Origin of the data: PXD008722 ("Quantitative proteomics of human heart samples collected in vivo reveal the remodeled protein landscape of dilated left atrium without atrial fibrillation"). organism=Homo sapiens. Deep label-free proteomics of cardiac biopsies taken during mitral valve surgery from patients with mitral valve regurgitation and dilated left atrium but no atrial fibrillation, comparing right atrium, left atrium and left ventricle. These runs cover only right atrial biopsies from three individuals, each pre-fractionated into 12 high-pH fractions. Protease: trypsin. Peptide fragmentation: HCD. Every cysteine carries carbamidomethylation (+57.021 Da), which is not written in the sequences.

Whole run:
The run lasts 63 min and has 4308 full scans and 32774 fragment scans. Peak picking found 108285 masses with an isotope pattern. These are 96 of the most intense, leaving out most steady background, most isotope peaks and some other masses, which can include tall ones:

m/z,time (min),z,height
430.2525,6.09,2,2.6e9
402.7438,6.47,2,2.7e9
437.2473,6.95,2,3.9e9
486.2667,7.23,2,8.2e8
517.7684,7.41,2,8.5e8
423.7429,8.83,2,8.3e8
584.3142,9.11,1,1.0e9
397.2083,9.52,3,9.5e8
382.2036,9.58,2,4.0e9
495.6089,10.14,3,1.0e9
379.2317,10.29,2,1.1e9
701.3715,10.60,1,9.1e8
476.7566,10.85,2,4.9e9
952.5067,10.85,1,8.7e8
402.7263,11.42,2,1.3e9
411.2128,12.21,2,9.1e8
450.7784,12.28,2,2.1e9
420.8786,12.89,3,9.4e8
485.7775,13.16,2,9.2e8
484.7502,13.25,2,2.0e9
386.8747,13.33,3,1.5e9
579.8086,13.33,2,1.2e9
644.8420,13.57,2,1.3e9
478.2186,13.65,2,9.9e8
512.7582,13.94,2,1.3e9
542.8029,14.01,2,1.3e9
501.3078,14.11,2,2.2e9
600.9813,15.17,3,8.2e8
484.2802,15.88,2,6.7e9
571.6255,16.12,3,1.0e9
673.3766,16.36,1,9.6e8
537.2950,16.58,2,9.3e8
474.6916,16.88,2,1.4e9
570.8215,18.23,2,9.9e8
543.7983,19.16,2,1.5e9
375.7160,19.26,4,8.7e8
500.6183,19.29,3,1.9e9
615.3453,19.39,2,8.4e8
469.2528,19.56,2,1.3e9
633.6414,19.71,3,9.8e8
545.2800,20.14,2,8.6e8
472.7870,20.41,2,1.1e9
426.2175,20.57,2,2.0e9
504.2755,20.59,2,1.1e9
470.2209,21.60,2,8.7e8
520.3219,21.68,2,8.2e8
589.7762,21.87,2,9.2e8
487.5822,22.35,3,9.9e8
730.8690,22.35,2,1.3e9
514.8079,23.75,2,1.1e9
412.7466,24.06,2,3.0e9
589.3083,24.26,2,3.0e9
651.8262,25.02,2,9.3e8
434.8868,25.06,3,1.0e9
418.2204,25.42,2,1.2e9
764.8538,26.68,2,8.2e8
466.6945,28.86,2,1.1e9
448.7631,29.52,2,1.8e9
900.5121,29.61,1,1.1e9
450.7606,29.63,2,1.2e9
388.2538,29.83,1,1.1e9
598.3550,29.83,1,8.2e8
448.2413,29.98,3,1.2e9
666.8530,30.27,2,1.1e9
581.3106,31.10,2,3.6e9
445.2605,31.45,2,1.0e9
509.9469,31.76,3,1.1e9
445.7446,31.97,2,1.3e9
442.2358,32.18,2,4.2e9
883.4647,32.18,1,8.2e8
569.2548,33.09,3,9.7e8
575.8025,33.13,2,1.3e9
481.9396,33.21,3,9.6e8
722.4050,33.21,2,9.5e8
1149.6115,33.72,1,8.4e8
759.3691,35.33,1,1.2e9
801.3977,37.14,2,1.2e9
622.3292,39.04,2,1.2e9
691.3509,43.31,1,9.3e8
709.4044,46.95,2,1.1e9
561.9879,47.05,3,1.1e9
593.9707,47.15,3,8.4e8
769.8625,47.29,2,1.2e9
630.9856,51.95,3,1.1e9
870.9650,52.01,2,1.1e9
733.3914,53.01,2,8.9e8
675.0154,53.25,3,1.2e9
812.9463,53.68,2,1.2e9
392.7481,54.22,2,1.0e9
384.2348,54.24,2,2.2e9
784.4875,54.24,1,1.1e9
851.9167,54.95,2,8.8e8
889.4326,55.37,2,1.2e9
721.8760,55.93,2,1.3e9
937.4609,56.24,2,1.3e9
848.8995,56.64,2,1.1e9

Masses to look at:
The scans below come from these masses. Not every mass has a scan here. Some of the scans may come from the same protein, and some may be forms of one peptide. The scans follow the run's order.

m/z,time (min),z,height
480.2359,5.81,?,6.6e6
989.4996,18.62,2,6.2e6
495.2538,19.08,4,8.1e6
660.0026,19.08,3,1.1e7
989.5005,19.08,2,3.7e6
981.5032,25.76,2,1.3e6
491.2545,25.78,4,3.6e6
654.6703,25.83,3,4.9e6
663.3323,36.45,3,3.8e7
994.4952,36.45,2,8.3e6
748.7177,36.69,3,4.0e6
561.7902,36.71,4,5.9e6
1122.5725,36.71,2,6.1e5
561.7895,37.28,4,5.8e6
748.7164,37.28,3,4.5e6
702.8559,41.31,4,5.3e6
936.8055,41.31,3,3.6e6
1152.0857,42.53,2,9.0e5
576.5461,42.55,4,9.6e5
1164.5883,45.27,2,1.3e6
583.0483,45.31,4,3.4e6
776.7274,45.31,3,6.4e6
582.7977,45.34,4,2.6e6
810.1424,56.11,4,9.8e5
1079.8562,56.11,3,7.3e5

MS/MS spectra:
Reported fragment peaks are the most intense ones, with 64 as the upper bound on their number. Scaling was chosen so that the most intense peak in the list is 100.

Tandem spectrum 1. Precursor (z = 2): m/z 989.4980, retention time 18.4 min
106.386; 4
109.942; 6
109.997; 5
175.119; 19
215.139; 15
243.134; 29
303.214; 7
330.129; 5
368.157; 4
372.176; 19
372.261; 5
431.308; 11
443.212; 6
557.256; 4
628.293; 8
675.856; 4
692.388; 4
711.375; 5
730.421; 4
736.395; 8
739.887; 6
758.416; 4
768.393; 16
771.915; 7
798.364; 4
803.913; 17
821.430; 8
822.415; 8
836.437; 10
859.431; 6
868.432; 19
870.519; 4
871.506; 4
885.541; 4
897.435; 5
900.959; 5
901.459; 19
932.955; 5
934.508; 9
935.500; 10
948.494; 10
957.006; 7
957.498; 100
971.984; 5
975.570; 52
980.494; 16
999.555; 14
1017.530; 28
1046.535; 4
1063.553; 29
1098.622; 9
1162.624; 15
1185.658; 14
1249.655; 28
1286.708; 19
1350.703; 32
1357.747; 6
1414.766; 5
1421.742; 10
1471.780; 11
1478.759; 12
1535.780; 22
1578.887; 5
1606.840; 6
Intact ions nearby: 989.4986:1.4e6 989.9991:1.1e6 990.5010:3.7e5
Sequence: LEEAGGATSVQ(deam)IEM(ox)NKKR
Match probability: 60%
Competing matches: LEEAGGATSVQIEM(ox)N(deam)KKR - 25%
From: Myosin-6 (MYH6, P13533) (or a close relative)
Assigned peaks for the leading candidate:
  175.119 y1
  215.139 a2
  243.134 b2
  303.214 y2
  330.129 int(EEA)
  372.176 b3
  431.308 y3
  443.212 b4
  557.256 b6
  628.293 b7
  675.856 y11^2
  692.388 y5
  711.375 y12^2
  736.395 y14-CH4SO^2
  739.887 y13^2
  768.393 y14^2
  771.915 y15-CH4SO^2
  798.364 b9-H2O
  803.913 y15^2
  821.430 y6
  836.437 y16-CH4SO^2
  859.431 y16-H2O^2
  868.432 y16^2
  870.519 y7-CH4SO
  897.435 b10-H2O
  900.959 y17-CH4SO^2
  932.955 y17^2
  934.508 y7
  957.498 p-CH4SO^2
  980.494 p-H2O^2
  999.555 y8-CH4SO
  1046.535 y8-NH3
  1063.553 y8
  1098.622 y9-CH4SO
  1162.624 y9
  1185.658 y10-CH4SO
  1249.655 y10
  1286.708 y11-CH4SO
  1350.703 y11
  1357.747 y12-CH4SO
  1414.766 y13-CH4SO
  1421.742 y12
  1471.780 y14-CH4SO
  1478.759 y13
  1535.780 y14

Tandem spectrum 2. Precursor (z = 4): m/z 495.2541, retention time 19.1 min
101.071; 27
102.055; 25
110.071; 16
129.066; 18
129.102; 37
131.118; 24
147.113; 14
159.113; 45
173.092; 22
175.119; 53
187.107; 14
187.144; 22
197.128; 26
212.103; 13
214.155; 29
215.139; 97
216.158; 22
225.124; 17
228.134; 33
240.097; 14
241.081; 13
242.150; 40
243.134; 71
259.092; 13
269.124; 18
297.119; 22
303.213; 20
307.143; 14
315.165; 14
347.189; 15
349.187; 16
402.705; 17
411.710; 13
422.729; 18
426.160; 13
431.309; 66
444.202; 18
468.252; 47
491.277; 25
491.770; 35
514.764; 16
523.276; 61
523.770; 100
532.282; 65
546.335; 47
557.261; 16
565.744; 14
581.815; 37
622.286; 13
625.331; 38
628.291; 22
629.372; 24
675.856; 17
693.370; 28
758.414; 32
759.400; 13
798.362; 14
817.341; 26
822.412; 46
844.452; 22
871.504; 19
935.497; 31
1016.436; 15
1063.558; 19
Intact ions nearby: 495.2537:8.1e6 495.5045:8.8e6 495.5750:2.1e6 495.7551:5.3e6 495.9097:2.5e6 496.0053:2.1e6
Sequence: LEEAGGATSVQIEM(ox)N(deam)KKR
Match probability: 98%
Competing matches: n/a
From: Myosin-6 (MYH6, P13533) (or a close relative)
Assigned peaks:
  101.071 Imm-Q
  102.055 Imm-E
  129.066 int(AG)
  159.113 int(SV-CO)
  173.092 int(AT)
  175.119 y1
  187.107 int(SV)
  214.155 int(QI-CO)
  215.139 a2
  216.158 y3^2
  225.124 b2-H2O
  228.134 int(VQ)
  241.081 int(EE-H2O)
  242.150 int(QI)
  243.134 b2
  259.092 int(EE)
  303.213 y2
  315.165 int(SVQ)
  347.189 y5^2
  402.705 y6-H2O^2
  411.710 y6^2
  431.309 y3
  468.252 y7^2
  523.276 y8-H2O^2
  523.770 y8-NH3^2
  532.282 y8^2
  546.335 y4
  557.261 b6
  581.815 y9^2
  625.331 y10^2
  628.291 b7
  629.372 y5-CH4SO
  675.856 y11^2
  693.370 y5
  758.414 y6-CH4SO
  798.362 b9-H2O
  822.412 y6
  871.504 y7-CH4SO
  935.497 y7
  1063.558 y8

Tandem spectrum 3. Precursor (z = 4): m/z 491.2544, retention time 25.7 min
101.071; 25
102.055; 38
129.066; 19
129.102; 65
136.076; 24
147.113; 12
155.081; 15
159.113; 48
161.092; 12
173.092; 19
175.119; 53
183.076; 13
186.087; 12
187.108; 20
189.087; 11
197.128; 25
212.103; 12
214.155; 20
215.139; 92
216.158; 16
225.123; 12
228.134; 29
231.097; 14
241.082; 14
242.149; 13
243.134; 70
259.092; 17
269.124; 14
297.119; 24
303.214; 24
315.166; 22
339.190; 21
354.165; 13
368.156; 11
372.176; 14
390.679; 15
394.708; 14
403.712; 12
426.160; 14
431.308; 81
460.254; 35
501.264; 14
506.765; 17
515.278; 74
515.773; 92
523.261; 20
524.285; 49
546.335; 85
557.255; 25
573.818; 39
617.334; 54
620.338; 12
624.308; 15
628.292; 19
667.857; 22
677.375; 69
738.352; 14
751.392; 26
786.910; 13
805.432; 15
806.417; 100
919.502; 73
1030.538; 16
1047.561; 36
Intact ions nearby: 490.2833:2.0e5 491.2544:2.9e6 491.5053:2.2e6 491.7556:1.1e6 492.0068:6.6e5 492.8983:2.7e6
Against scan 2, the neutral mass is about 16.00 Da lighter. Recurring here: scan 2's b2, b6, b7, y1, y2, y3, y3^2 and y4. Moved by the same mass, divided by the ion's charge: scan 2's y5 to 677.375, y5^2 to 339.190, y6 to 806.417, y6^2 to 403.712, y7 to 919.502.
Sequence: LEEAGGATSVQIEMN(deam)KKR
Match probability: 98%
Competing matches: n/a
From: Myosin-6 (MYH6, P13533) (or a close relative)
Assigned peaks:
  101.071 Imm-Q
  102.055 Imm-E
  129.066 int(AG)
  155.081 int(AT-H2O)
  159.113 int(SV-CO)
  161.092 int(TS-CO)
  173.092 int(AT)
  175.119 y1
  186.087 int(AGG)
  187.108 int(SV)
  189.087 int(TS)
  214.155 int(QI-CO)
  215.139 a2
  216.158 y3^2
  225.123 b2-H2O
  228.134 int(VQ)
  231.097 int(EE-CO)
  241.082 int(EE-H2O)
  242.149 int(QI)
  243.134 b2
  259.092 int(EE)
  303.214 y2
  315.166 int(SVQ)
  339.190 y5^2
  354.165 b3-H2O
  372.176 b3
  394.708 y6-H2O^2
  403.712 y6^2
  431.308 y3
  460.254 y7^2
  515.278 y8-H2O^2
  515.773 y8-NH3^2
  524.285 y8^2
  546.335 y4
  557.255 b6
  573.818 y9^2
  617.334 y10^2
  628.292 b7
  667.857 y11^2
  677.375 y5
  751.392 y14-H2O^2
  786.910 y15-H2O^2
  806.417 y6
  919.502 y7
  1030.538 y8-NH3
  1047.561 y8

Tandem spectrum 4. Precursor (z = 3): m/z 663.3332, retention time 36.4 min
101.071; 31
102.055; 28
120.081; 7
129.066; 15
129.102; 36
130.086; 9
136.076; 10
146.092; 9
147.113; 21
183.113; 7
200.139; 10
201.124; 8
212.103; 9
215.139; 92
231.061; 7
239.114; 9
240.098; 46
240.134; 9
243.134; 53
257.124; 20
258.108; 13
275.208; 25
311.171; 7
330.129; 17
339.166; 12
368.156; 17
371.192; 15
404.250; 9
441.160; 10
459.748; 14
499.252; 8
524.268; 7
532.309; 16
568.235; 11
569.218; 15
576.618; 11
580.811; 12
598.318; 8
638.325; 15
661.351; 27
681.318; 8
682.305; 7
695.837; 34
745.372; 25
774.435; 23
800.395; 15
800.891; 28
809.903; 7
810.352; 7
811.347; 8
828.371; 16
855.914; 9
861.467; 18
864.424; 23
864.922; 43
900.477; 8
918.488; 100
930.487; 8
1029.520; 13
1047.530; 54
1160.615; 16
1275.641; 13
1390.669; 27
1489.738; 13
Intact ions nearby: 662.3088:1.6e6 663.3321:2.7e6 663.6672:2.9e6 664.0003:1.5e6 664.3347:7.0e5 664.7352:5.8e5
Sequence: LEQQVDDLEGSLEQEKK
Match probability: 99%
Competing matches: n/a
From: Myosin-6 (MYH6, P13533) (or a close relative)
Assigned peaks:
  101.071 Imm-Q
  102.055 Imm-E
  129.102 y1-H2O
  130.086 y1-NH3
  147.113 y1
  183.113 int(SL-H2O)
  201.124 int(SL)
  215.139 a2
  231.061 int(DD)
  240.098 int(EQ-H2O)
  243.134 b2
  257.124 int(QQ)
  258.108 int(EQ)
  275.208 y2
  330.129 int(VDD)
  371.192 b3
  404.250 y3
  459.748 y8^2
  499.252 b4
  524.268 y9^2
  532.309 y4
  580.811 y10^2
  598.318 b5
  638.325 y11^2
  661.351 y5
  695.837 y12^2
  745.372 y13^2
  774.435 y6
  800.395 y14-H2O^2
  800.891 y14-NH3^2
  811.347 b7-NH3
  828.371 b7
  861.467 y7
  864.424 y15-H2O^2
  864.922 y15-NH3^2
  900.477 y8-H2O
  918.488 y8
  1029.520 y9-H2O
  1047.530 y9
  1160.615 y10
  1275.641 y11
  1390.669 y12
  1489.738 y13

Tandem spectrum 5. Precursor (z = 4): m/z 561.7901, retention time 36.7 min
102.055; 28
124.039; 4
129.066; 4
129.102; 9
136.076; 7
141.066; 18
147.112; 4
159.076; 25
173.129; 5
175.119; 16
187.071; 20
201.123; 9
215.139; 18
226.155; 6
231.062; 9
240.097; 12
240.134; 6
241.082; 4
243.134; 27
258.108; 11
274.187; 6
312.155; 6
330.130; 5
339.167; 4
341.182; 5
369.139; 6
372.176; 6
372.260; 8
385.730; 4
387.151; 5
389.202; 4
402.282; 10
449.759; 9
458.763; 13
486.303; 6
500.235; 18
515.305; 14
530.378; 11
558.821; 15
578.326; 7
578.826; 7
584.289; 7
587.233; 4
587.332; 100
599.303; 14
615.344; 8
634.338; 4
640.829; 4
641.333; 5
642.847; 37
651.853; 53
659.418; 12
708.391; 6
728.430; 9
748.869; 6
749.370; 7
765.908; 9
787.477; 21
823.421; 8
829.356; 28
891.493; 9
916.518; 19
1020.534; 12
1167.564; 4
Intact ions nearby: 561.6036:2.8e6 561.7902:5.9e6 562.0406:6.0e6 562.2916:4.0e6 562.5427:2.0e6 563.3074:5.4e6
Sequence: LEQ(deam)QVDDLEGSLEQEKKVR
Match probability: 90%
Competing matches: LEQQ(deam)VDDLEGSLEQEKKVR - 10%
From: Myosin-6 (MYH6, P13533) (or a close relative)
Assigned peaks for the leading candidate:
  102.055 Imm-E
  159.076 int(EG-CO)
  173.129 int(SL-CO)
  175.119 y1
  187.071 int(EG)
  201.123 int(SL)
  215.139 a2
  231.062 int(DD)
  243.134 b2
  258.108 int(Q(deam)Q)
  274.187 y2
  330.130 int(VDD)
  369.139 int(EQ(deam)Q-H2O)
  372.176 b3
  385.730 y6-NH3^2
  387.151 int(EQ(deam)Q)
  402.282 y3
  449.759 y7-H2O^2
  458.763 y7^2
  500.235 b4
  515.305 y8^2
  530.378 y4
  558.821 y9^2
  578.326 y10-H2O^2
  578.826 y10-H2O^2 isotope
  587.332 y10^2
  599.303 b5
  642.847 y11-H2O^2
  651.853 y11^2
  659.418 y5
  708.391 y12^2
  765.908 y13^2
  787.477 y6
  823.421 y14^2
  829.356 b7
  916.518 y7

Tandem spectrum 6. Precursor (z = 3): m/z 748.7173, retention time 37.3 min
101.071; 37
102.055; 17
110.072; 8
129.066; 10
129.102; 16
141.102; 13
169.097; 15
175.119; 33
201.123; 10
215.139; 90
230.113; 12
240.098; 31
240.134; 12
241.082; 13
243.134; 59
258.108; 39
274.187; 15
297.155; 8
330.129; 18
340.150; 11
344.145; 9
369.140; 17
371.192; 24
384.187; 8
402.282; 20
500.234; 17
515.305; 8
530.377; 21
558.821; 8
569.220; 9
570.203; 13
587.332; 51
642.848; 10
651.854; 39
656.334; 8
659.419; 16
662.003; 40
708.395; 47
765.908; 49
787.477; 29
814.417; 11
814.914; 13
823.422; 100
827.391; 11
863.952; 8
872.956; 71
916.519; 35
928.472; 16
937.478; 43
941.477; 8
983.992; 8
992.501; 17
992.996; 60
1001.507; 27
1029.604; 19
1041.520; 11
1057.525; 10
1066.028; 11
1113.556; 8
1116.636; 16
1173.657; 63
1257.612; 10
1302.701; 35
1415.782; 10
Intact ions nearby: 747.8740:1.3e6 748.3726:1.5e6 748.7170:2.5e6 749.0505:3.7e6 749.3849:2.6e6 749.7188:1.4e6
Same neutral mass as scan 5, in a different charge state. A modification may sit on another residue here, which would move the fragments between the two sites. Shared peaks include scan 5's y7, y8^2, y9^2, y10^2, y11^2, y12^2, y13^2 and y14^2.
Sequence: LEQQ(deam)VDDLEGSLEQEKKVR
Match probability: 99%
Competing matches: n/a
From: Myosin-6 (MYH6, P13533) (or a close relative)
Assigned peaks:
  101.071 Imm-Q
  102.055 Imm-E
  175.119 y1
  201.123 int(SL)
  215.139 a2
  230.113 int(EQ-CO)
  240.098 int(EQ-H2O)
  243.134 b2
  258.108 int(EQ)
  274.187 y2
  330.129 int(VDD)
  344.145 int(Q(deam)VD)
  371.192 b3
  402.282 y3
  500.234 b4
  515.305 y8^2
  530.377 y4
  558.821 y9^2
  587.332 y10^2
  642.848 y11-H2O^2
  651.854 y11^2
  659.419 y5
  708.395 y12^2
  765.908 y13^2
  787.477 y6
  814.417 y14-H2O^2
  814.914 y14-NH3^2
  823.422 y14^2
  863.952 y15-H2O^2
  872.956 y15^2
  916.519 y7
  928.472 y16-H2O^2
  937.478 y16^2
  992.501 y17-H2O^2
  992.996 y17-NH3^2
  1001.507 y17^2
  1029.604 y8
  1066.028 y18^2
  1116.636 y9
  1173.657 y10
  1302.701 y11
  1415.782 y12

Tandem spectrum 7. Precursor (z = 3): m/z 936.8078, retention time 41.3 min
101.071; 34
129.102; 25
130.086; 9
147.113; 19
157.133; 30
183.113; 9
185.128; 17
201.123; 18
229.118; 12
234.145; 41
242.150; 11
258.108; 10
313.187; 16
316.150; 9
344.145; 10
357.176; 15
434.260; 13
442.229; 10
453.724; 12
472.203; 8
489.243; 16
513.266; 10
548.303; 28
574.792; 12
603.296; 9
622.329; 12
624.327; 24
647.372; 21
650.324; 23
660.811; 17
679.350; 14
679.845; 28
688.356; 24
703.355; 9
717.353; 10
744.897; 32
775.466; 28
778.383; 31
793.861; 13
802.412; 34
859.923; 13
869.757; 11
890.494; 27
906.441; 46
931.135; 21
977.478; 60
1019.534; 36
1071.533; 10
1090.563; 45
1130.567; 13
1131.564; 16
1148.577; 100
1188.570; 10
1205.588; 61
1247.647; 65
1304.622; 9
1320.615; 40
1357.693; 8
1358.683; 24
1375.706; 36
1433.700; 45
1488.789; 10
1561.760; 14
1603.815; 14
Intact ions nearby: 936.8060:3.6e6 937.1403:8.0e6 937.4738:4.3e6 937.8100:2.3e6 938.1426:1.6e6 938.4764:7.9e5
Sequence: ALQEAHQQALDDLQVEEDKVNSLSK
Match probability: 99%
Competing matches: n/a
From: Myosin-6 (MYH6, P13533)
Assigned peaks:
  101.071 Imm-Q
  129.102 y1-H2O
  130.086 y1-NH3
  147.113 y1
  157.133 a2
  183.113 int(SL-H2O)
  185.128 b2
  201.123 int(SL)
  229.118 int(LD)
  234.145 y2
  242.150 int(LQ)
  258.108 int(QE)
  313.187 b3
  344.145 int(LDD)
  357.176 int(DLQ)
  434.260 y4
  442.229 b4
  453.724 b8^2
  472.203 int(DDLQ)
  489.243 b9^2
  513.266 b5
  548.303 y5
  574.792 y10^2
  603.296 b11^2
  622.329 a6
  624.327 y11^2
  647.372 y6
  650.324 b6
  660.811 b12^2
  679.350 y12-H2O^2
  679.845 y12-NH3^2
  688.356 y12^2
  717.353 b13^2
  744.897 y13^2
  775.466 y7
  778.383 b7
  802.412 y14^2
  859.923 y15^2
  890.494 y8
  906.441 b8
  931.135 p-NH3^3
  977.478 b9
  1019.534 y9
  1071.533 y19-NH3^2
  1090.563 b10
  1130.567 y10-H2O
  1131.564 y10-H2O isotope
  1148.577 y10
  1188.570 b11-NH3
  1205.588 b11
  1247.647 y11
  1320.615 b12
  1357.693 y12-H2O
  1358.683 y12-NH3
  1375.706 y12
  1433.700 b13
  1488.789 y13
  1561.760 b14
  1603.815 y14

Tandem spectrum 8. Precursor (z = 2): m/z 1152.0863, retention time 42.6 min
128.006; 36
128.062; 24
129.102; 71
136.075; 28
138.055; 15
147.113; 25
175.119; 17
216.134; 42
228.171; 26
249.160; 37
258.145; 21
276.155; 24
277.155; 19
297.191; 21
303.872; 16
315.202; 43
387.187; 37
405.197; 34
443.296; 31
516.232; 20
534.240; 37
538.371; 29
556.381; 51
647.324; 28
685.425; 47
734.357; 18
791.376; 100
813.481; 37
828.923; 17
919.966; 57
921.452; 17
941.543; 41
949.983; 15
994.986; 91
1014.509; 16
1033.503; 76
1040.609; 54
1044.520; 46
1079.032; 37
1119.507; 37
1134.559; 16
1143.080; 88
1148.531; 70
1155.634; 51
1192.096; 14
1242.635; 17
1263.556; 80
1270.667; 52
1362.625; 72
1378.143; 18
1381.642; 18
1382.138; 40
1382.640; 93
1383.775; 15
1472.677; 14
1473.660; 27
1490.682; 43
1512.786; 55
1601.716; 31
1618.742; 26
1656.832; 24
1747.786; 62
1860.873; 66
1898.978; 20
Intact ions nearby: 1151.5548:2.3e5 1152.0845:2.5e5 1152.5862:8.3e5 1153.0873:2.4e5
Sequence: SKVKLEQQVDDLEGSLEQ(deam)EK
Match probability: 99%
Competing matches: n/a
From: Myosin-6 (MYH6, P13533)
Assigned peaks:
  129.102 y1-H2O
  147.113 y1
  216.134 b2
  228.171 int(KV)
  258.145 y2-H2O
  276.155 y2
  297.191 b3-H2O
  315.202 b3
  387.187 y3-H2O
  405.197 y3
  443.296 b4
  516.232 y4-H2O
  534.240 y4
  538.371 b5-H2O
  556.381 b5
  647.324 y5
  685.425 b6
  734.357 y6
  791.376 y7
  813.481 b7
  828.923 b15^2
  941.543 b8
  949.983 b17^2
  994.986 y17^2
  1014.509 b18^2
  1033.503 y9
  1040.609 b9
  1044.520 y18^2
  1079.032 b19^2
  1143.080 p-H2O^2
  1148.531 y10
  1155.634 b10
  1263.556 y11
  1270.667 b11
  1362.625 y12
  1472.677 y13-H2O
  1473.660 y13-NH3
  1490.682 y13
  1512.786 b13
  1601.716 y14-NH3
  1618.742 y14
  1656.832 b15
  1747.786 y15
  1860.873 y16
  1898.978 b17

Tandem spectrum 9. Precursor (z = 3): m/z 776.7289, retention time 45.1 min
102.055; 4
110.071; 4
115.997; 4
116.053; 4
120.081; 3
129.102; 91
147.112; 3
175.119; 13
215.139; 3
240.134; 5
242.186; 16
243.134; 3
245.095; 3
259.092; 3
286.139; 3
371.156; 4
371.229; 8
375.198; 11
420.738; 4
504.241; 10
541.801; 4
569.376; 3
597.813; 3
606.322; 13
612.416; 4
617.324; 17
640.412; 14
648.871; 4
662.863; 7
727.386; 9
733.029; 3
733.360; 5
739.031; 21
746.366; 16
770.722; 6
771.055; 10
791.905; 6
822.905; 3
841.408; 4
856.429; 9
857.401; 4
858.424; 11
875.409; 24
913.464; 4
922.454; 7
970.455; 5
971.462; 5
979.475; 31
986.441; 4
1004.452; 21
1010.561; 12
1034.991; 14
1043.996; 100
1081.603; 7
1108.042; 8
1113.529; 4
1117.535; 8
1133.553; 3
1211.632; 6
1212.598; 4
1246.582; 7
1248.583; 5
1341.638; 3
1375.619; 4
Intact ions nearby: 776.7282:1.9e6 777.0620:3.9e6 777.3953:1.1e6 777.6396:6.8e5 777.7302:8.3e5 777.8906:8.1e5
Sequence: LKENQARIEELEEELEAER
Match probability: 99%
Competing matches: n/a
From: Myosin-6 (MYH6, P13533)
Assigned peaks:
  102.055 Imm-E
  175.119 y1
  215.139 int(IE-CO)
  242.186 b2
  243.134 int(IE)
  259.092 int(EE)
  371.229 b3
  375.198 y3
  420.738 b7^2
  504.241 y4
  541.801 b9^2
  597.813 b10-NH3^2
  606.322 b10^2
  617.324 y5
  662.863 b11^2
  727.386 b12^2
  739.031 y18^3
  746.366 y6
  770.722 p-H2O^3
  771.055 p-NH3^3
  791.905 b13^2
  822.905 y13^2
  856.429 b14^2
  857.401 y7-H2O
  858.424 y14^2
  875.409 y7
  922.454 y15^2
  979.475 y16^2
  986.441 y8-H2O
  1004.452 y8
  1034.991 y17-H2O^2
  1043.996 y17^2
  1108.042 y18^2
  1117.535 y9
  1211.632 b10
  1246.582 y10
  1375.619 y11

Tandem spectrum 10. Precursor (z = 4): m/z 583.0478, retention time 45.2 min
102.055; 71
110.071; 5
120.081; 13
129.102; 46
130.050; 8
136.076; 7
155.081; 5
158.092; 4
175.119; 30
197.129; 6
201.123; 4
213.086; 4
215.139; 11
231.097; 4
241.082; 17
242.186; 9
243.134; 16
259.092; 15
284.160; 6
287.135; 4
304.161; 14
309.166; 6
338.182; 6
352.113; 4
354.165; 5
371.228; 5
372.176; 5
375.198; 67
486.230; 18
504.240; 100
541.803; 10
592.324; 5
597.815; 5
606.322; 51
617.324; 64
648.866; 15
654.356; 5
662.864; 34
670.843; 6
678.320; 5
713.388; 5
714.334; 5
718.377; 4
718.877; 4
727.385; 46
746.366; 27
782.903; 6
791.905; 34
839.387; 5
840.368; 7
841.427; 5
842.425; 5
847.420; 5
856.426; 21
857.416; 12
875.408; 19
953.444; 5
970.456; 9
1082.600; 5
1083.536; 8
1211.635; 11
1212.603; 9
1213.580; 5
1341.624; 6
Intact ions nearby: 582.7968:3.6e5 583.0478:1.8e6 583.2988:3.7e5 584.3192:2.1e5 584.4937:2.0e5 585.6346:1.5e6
Sequence: LKENQARIEELEEELEAER picked at isotope +1
Match probability: 98%
Competing matches: n/a
From: Myosin-6 (MYH6, P13533)
Assigned peaks:
  102.055 Imm-E
  158.092 y1-NH3
  175.119 y1
  215.139 int(IE-CO)
  231.097 int(EE-CO)
  241.082 int(EE-H2O)
  242.186 b2
  243.134 int(IE)
  259.092 int(EE)
  287.135 y2-NH3
  304.161 y2
  309.166 y5^2
  354.165 int(IEE-H2O)
  371.228 b3
  372.176 int(IEE)
  375.198 y3
  486.230 y4-H2O
  504.240 y4
  541.803 b9^2
  606.322 b10^2
  617.324 y5
  654.356 b11-NH3^2
  662.864 b11^2
  718.377 b12-H2O^2
  718.877 b12-NH3^2
  727.385 b12^2
  746.366 y6
  782.903 b13-H2O^2
  791.905 b13^2
  847.420 b14-H2O^2
  856.426 b14^2
  875.408 y7
  1082.600 b9
  1211.635 b10

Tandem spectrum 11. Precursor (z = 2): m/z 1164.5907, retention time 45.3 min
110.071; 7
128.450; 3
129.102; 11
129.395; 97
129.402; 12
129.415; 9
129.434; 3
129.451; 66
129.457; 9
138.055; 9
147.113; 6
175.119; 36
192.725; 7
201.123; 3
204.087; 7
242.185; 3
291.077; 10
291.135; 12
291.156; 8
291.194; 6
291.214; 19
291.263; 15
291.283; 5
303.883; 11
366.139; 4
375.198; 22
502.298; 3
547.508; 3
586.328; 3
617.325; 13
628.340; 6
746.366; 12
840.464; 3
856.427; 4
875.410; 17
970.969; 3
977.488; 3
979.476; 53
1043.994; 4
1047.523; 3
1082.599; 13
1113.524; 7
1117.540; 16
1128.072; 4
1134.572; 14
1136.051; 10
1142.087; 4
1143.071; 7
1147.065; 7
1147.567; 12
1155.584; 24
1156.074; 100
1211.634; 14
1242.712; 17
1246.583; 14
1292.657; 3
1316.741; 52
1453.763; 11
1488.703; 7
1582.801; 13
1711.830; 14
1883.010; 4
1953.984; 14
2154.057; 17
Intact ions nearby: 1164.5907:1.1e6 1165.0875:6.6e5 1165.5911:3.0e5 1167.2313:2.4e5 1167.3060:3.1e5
The same neutral mass as scan 9, in a different charge state and at about the same time. Recurring here: scan 9's y3, y5, y6, y7, y9, y10, y16^2 and y17^2.
Sequence: LKENQARIEELEEELEAER
Match probability: 99%
Competing matches: n/a
From: Myosin-6 (MYH6, P13533)
Assigned peaks:
  175.119 y1
  242.185 b2
  375.198 y3
  617.325 y5
  746.366 y6
  840.464 b7
  856.427 b14^2
  875.410 y7
  970.969 y16-NH3^2
  977.488 b16^2
  979.476 y16^2
  1043.994 y17^2
  1082.599 b9
  1117.540 y9
  1155.584 p-H2O^2
  1156.074 p-NH3^2
  1211.634 b10
  1246.583 y10
  1453.763 b12
  1488.703 y12
  1582.801 b13
  1711.830 b14
  1953.984 b16
  2154.057 b18

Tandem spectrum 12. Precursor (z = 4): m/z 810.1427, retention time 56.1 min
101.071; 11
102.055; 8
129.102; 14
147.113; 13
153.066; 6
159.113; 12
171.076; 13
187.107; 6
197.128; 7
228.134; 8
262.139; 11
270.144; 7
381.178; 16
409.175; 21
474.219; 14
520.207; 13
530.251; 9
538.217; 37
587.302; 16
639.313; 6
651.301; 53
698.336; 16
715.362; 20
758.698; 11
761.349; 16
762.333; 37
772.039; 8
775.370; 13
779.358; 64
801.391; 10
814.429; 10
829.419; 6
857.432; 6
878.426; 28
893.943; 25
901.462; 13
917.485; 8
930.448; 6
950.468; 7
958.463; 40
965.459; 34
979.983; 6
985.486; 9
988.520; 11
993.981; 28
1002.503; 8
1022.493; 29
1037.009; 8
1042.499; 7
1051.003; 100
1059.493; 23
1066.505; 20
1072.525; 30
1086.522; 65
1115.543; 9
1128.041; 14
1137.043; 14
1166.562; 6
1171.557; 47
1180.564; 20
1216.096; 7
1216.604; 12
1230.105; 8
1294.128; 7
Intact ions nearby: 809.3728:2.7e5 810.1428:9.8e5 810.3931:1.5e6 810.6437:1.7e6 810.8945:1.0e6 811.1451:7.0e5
Sequence: SDLSRELEEISERLEEAGGATSVQIEM(ox)N(deam)K
Match probability: 99%
Competing matches: n/a
From: Myosin-6 (MYH6, P13533) (or a close relative)
Assigned peaks:
  101.071 Imm-Q
  102.055 Imm-E
  129.102 y1-H2O
  147.113 y1
  159.113 int(SV-CO)
  187.107 int(SV)
  228.134 int(VQ)
  262.139 y2
  381.178 y6-H2O^2
  409.175 y3
  474.219 y4-CH4SO
  520.207 y4-H2O
  530.251 b9^2
  538.217 y4
  587.302 y5-CH4SO
  639.313 b16^3
  651.301 y5
  715.362 y6-CH4SO
  761.349 y6-H2O
  762.333 y6-NH3
  779.358 y6
  814.429 y7-CH4SO
  829.419 b14^2
  878.426 y7
  893.943 b15^2
  901.462 y8-CH4SO
  930.448 b8
  958.463 b16^2
  965.459 y8
  993.981 b17^2
  1002.503 y9-CH4SO
  1022.493 b18^2
  1042.499 b19-NH3^2
  1051.003 b19^2
  1059.493 b9
  1066.505 y9
  1086.522 b20^2
  1128.041 b21-H2O^2
  1137.043 b21^2
  1171.557 b22-H2O^2
  1180.564 b22^2
  1230.105 b23^2
  1294.128 b24^2

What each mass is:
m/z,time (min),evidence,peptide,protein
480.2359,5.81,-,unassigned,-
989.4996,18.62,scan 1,LEEAGGATSVQ(deam)IEM(ox)NKKR (site uncertain),MYH6 (or a close relative)
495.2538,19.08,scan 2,LEEAGGATSVQIEM(ox)N(deam)KKR,MYH6 (or a close relative)
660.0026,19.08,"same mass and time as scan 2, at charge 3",LEEAGGATSVQIEM(ox)N(deam)KKR,MYH6 (or a close relative)
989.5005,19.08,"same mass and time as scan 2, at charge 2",LEEAGGATSVQIEM(ox)N(deam)KKR,MYH6 (or a close relative)
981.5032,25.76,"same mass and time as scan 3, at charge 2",LEEAGGATSVQIEMN(deam)KKR,MYH6 (or a close relative)
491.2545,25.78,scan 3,LEEAGGATSVQIEMN(deam)KKR,MYH6 (or a close relative)
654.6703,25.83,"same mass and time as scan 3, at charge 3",LEEAGGATSVQIEMN(deam)KKR,MYH6 (or a close relative)
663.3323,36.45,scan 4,LEQQVDDLEGSLEQEKK,MYH6 (or a close relative)
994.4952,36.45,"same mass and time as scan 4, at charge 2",LEQQVDDLEGSLEQEKK,MYH6 (or a close relative)
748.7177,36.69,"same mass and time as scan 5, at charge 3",LEQ(deam)QVDDLEGSLEQEKKVR (site uncertain),MYH6 (or a close relative)
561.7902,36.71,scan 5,LEQ(deam)QVDDLEGSLEQEKKVR (site uncertain),MYH6 (or a close relative)
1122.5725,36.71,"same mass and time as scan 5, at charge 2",LEQ(deam)QVDDLEGSLEQEKKVR (site uncertain),MYH6 (or a close relative)
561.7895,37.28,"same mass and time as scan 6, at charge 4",LEQQ(deam)VDDLEGSLEQEKKVR,MYH6 (or a close relative)
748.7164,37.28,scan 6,LEQQ(deam)VDDLEGSLEQEKKVR,MYH6 (or a close relative)
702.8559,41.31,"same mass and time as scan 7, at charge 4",ALQEAHQQALDDLQVEEDKVNSLSK,MYH6
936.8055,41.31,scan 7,ALQEAHQQALDDLQVEEDKVNSLSK,MYH6
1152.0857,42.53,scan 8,SKVKLEQQVDDLEGSLEQ(deam)EK,MYH6
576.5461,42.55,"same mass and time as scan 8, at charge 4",SKVKLEQQVDDLEGSLEQ(deam)EK,MYH6
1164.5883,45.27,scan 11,LKENQARIEELEEELEAER,MYH6
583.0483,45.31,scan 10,LKENQARIEELEEELEAER picked at isotope +1,MYH6
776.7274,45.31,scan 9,LKENQARIEELEEELEAER,MYH6
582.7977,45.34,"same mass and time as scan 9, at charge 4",LKENQARIEELEEELEAER,MYH6
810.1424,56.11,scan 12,SDLSRELEEISERLEEAGGATSVQIEM(ox)N(deam)K,MYH6 (or a close relative)
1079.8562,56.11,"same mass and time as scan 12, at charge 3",SDLSRELEEISERLEEAGGATSVQIEM(ox)N(deam)K,MYH6 (or a close relative)

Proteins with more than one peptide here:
- Scans 1, 2, 3, 4, 5, 6, 7, 8, 9, 10, 11 and 12: 7 peptides of Myosin-6 (MYH6, P13533). These scans cover residues 1000-1047, 1110-1128 and 1139-1169 of its 1939 residues. 4 of the peptides could also come from a close relative.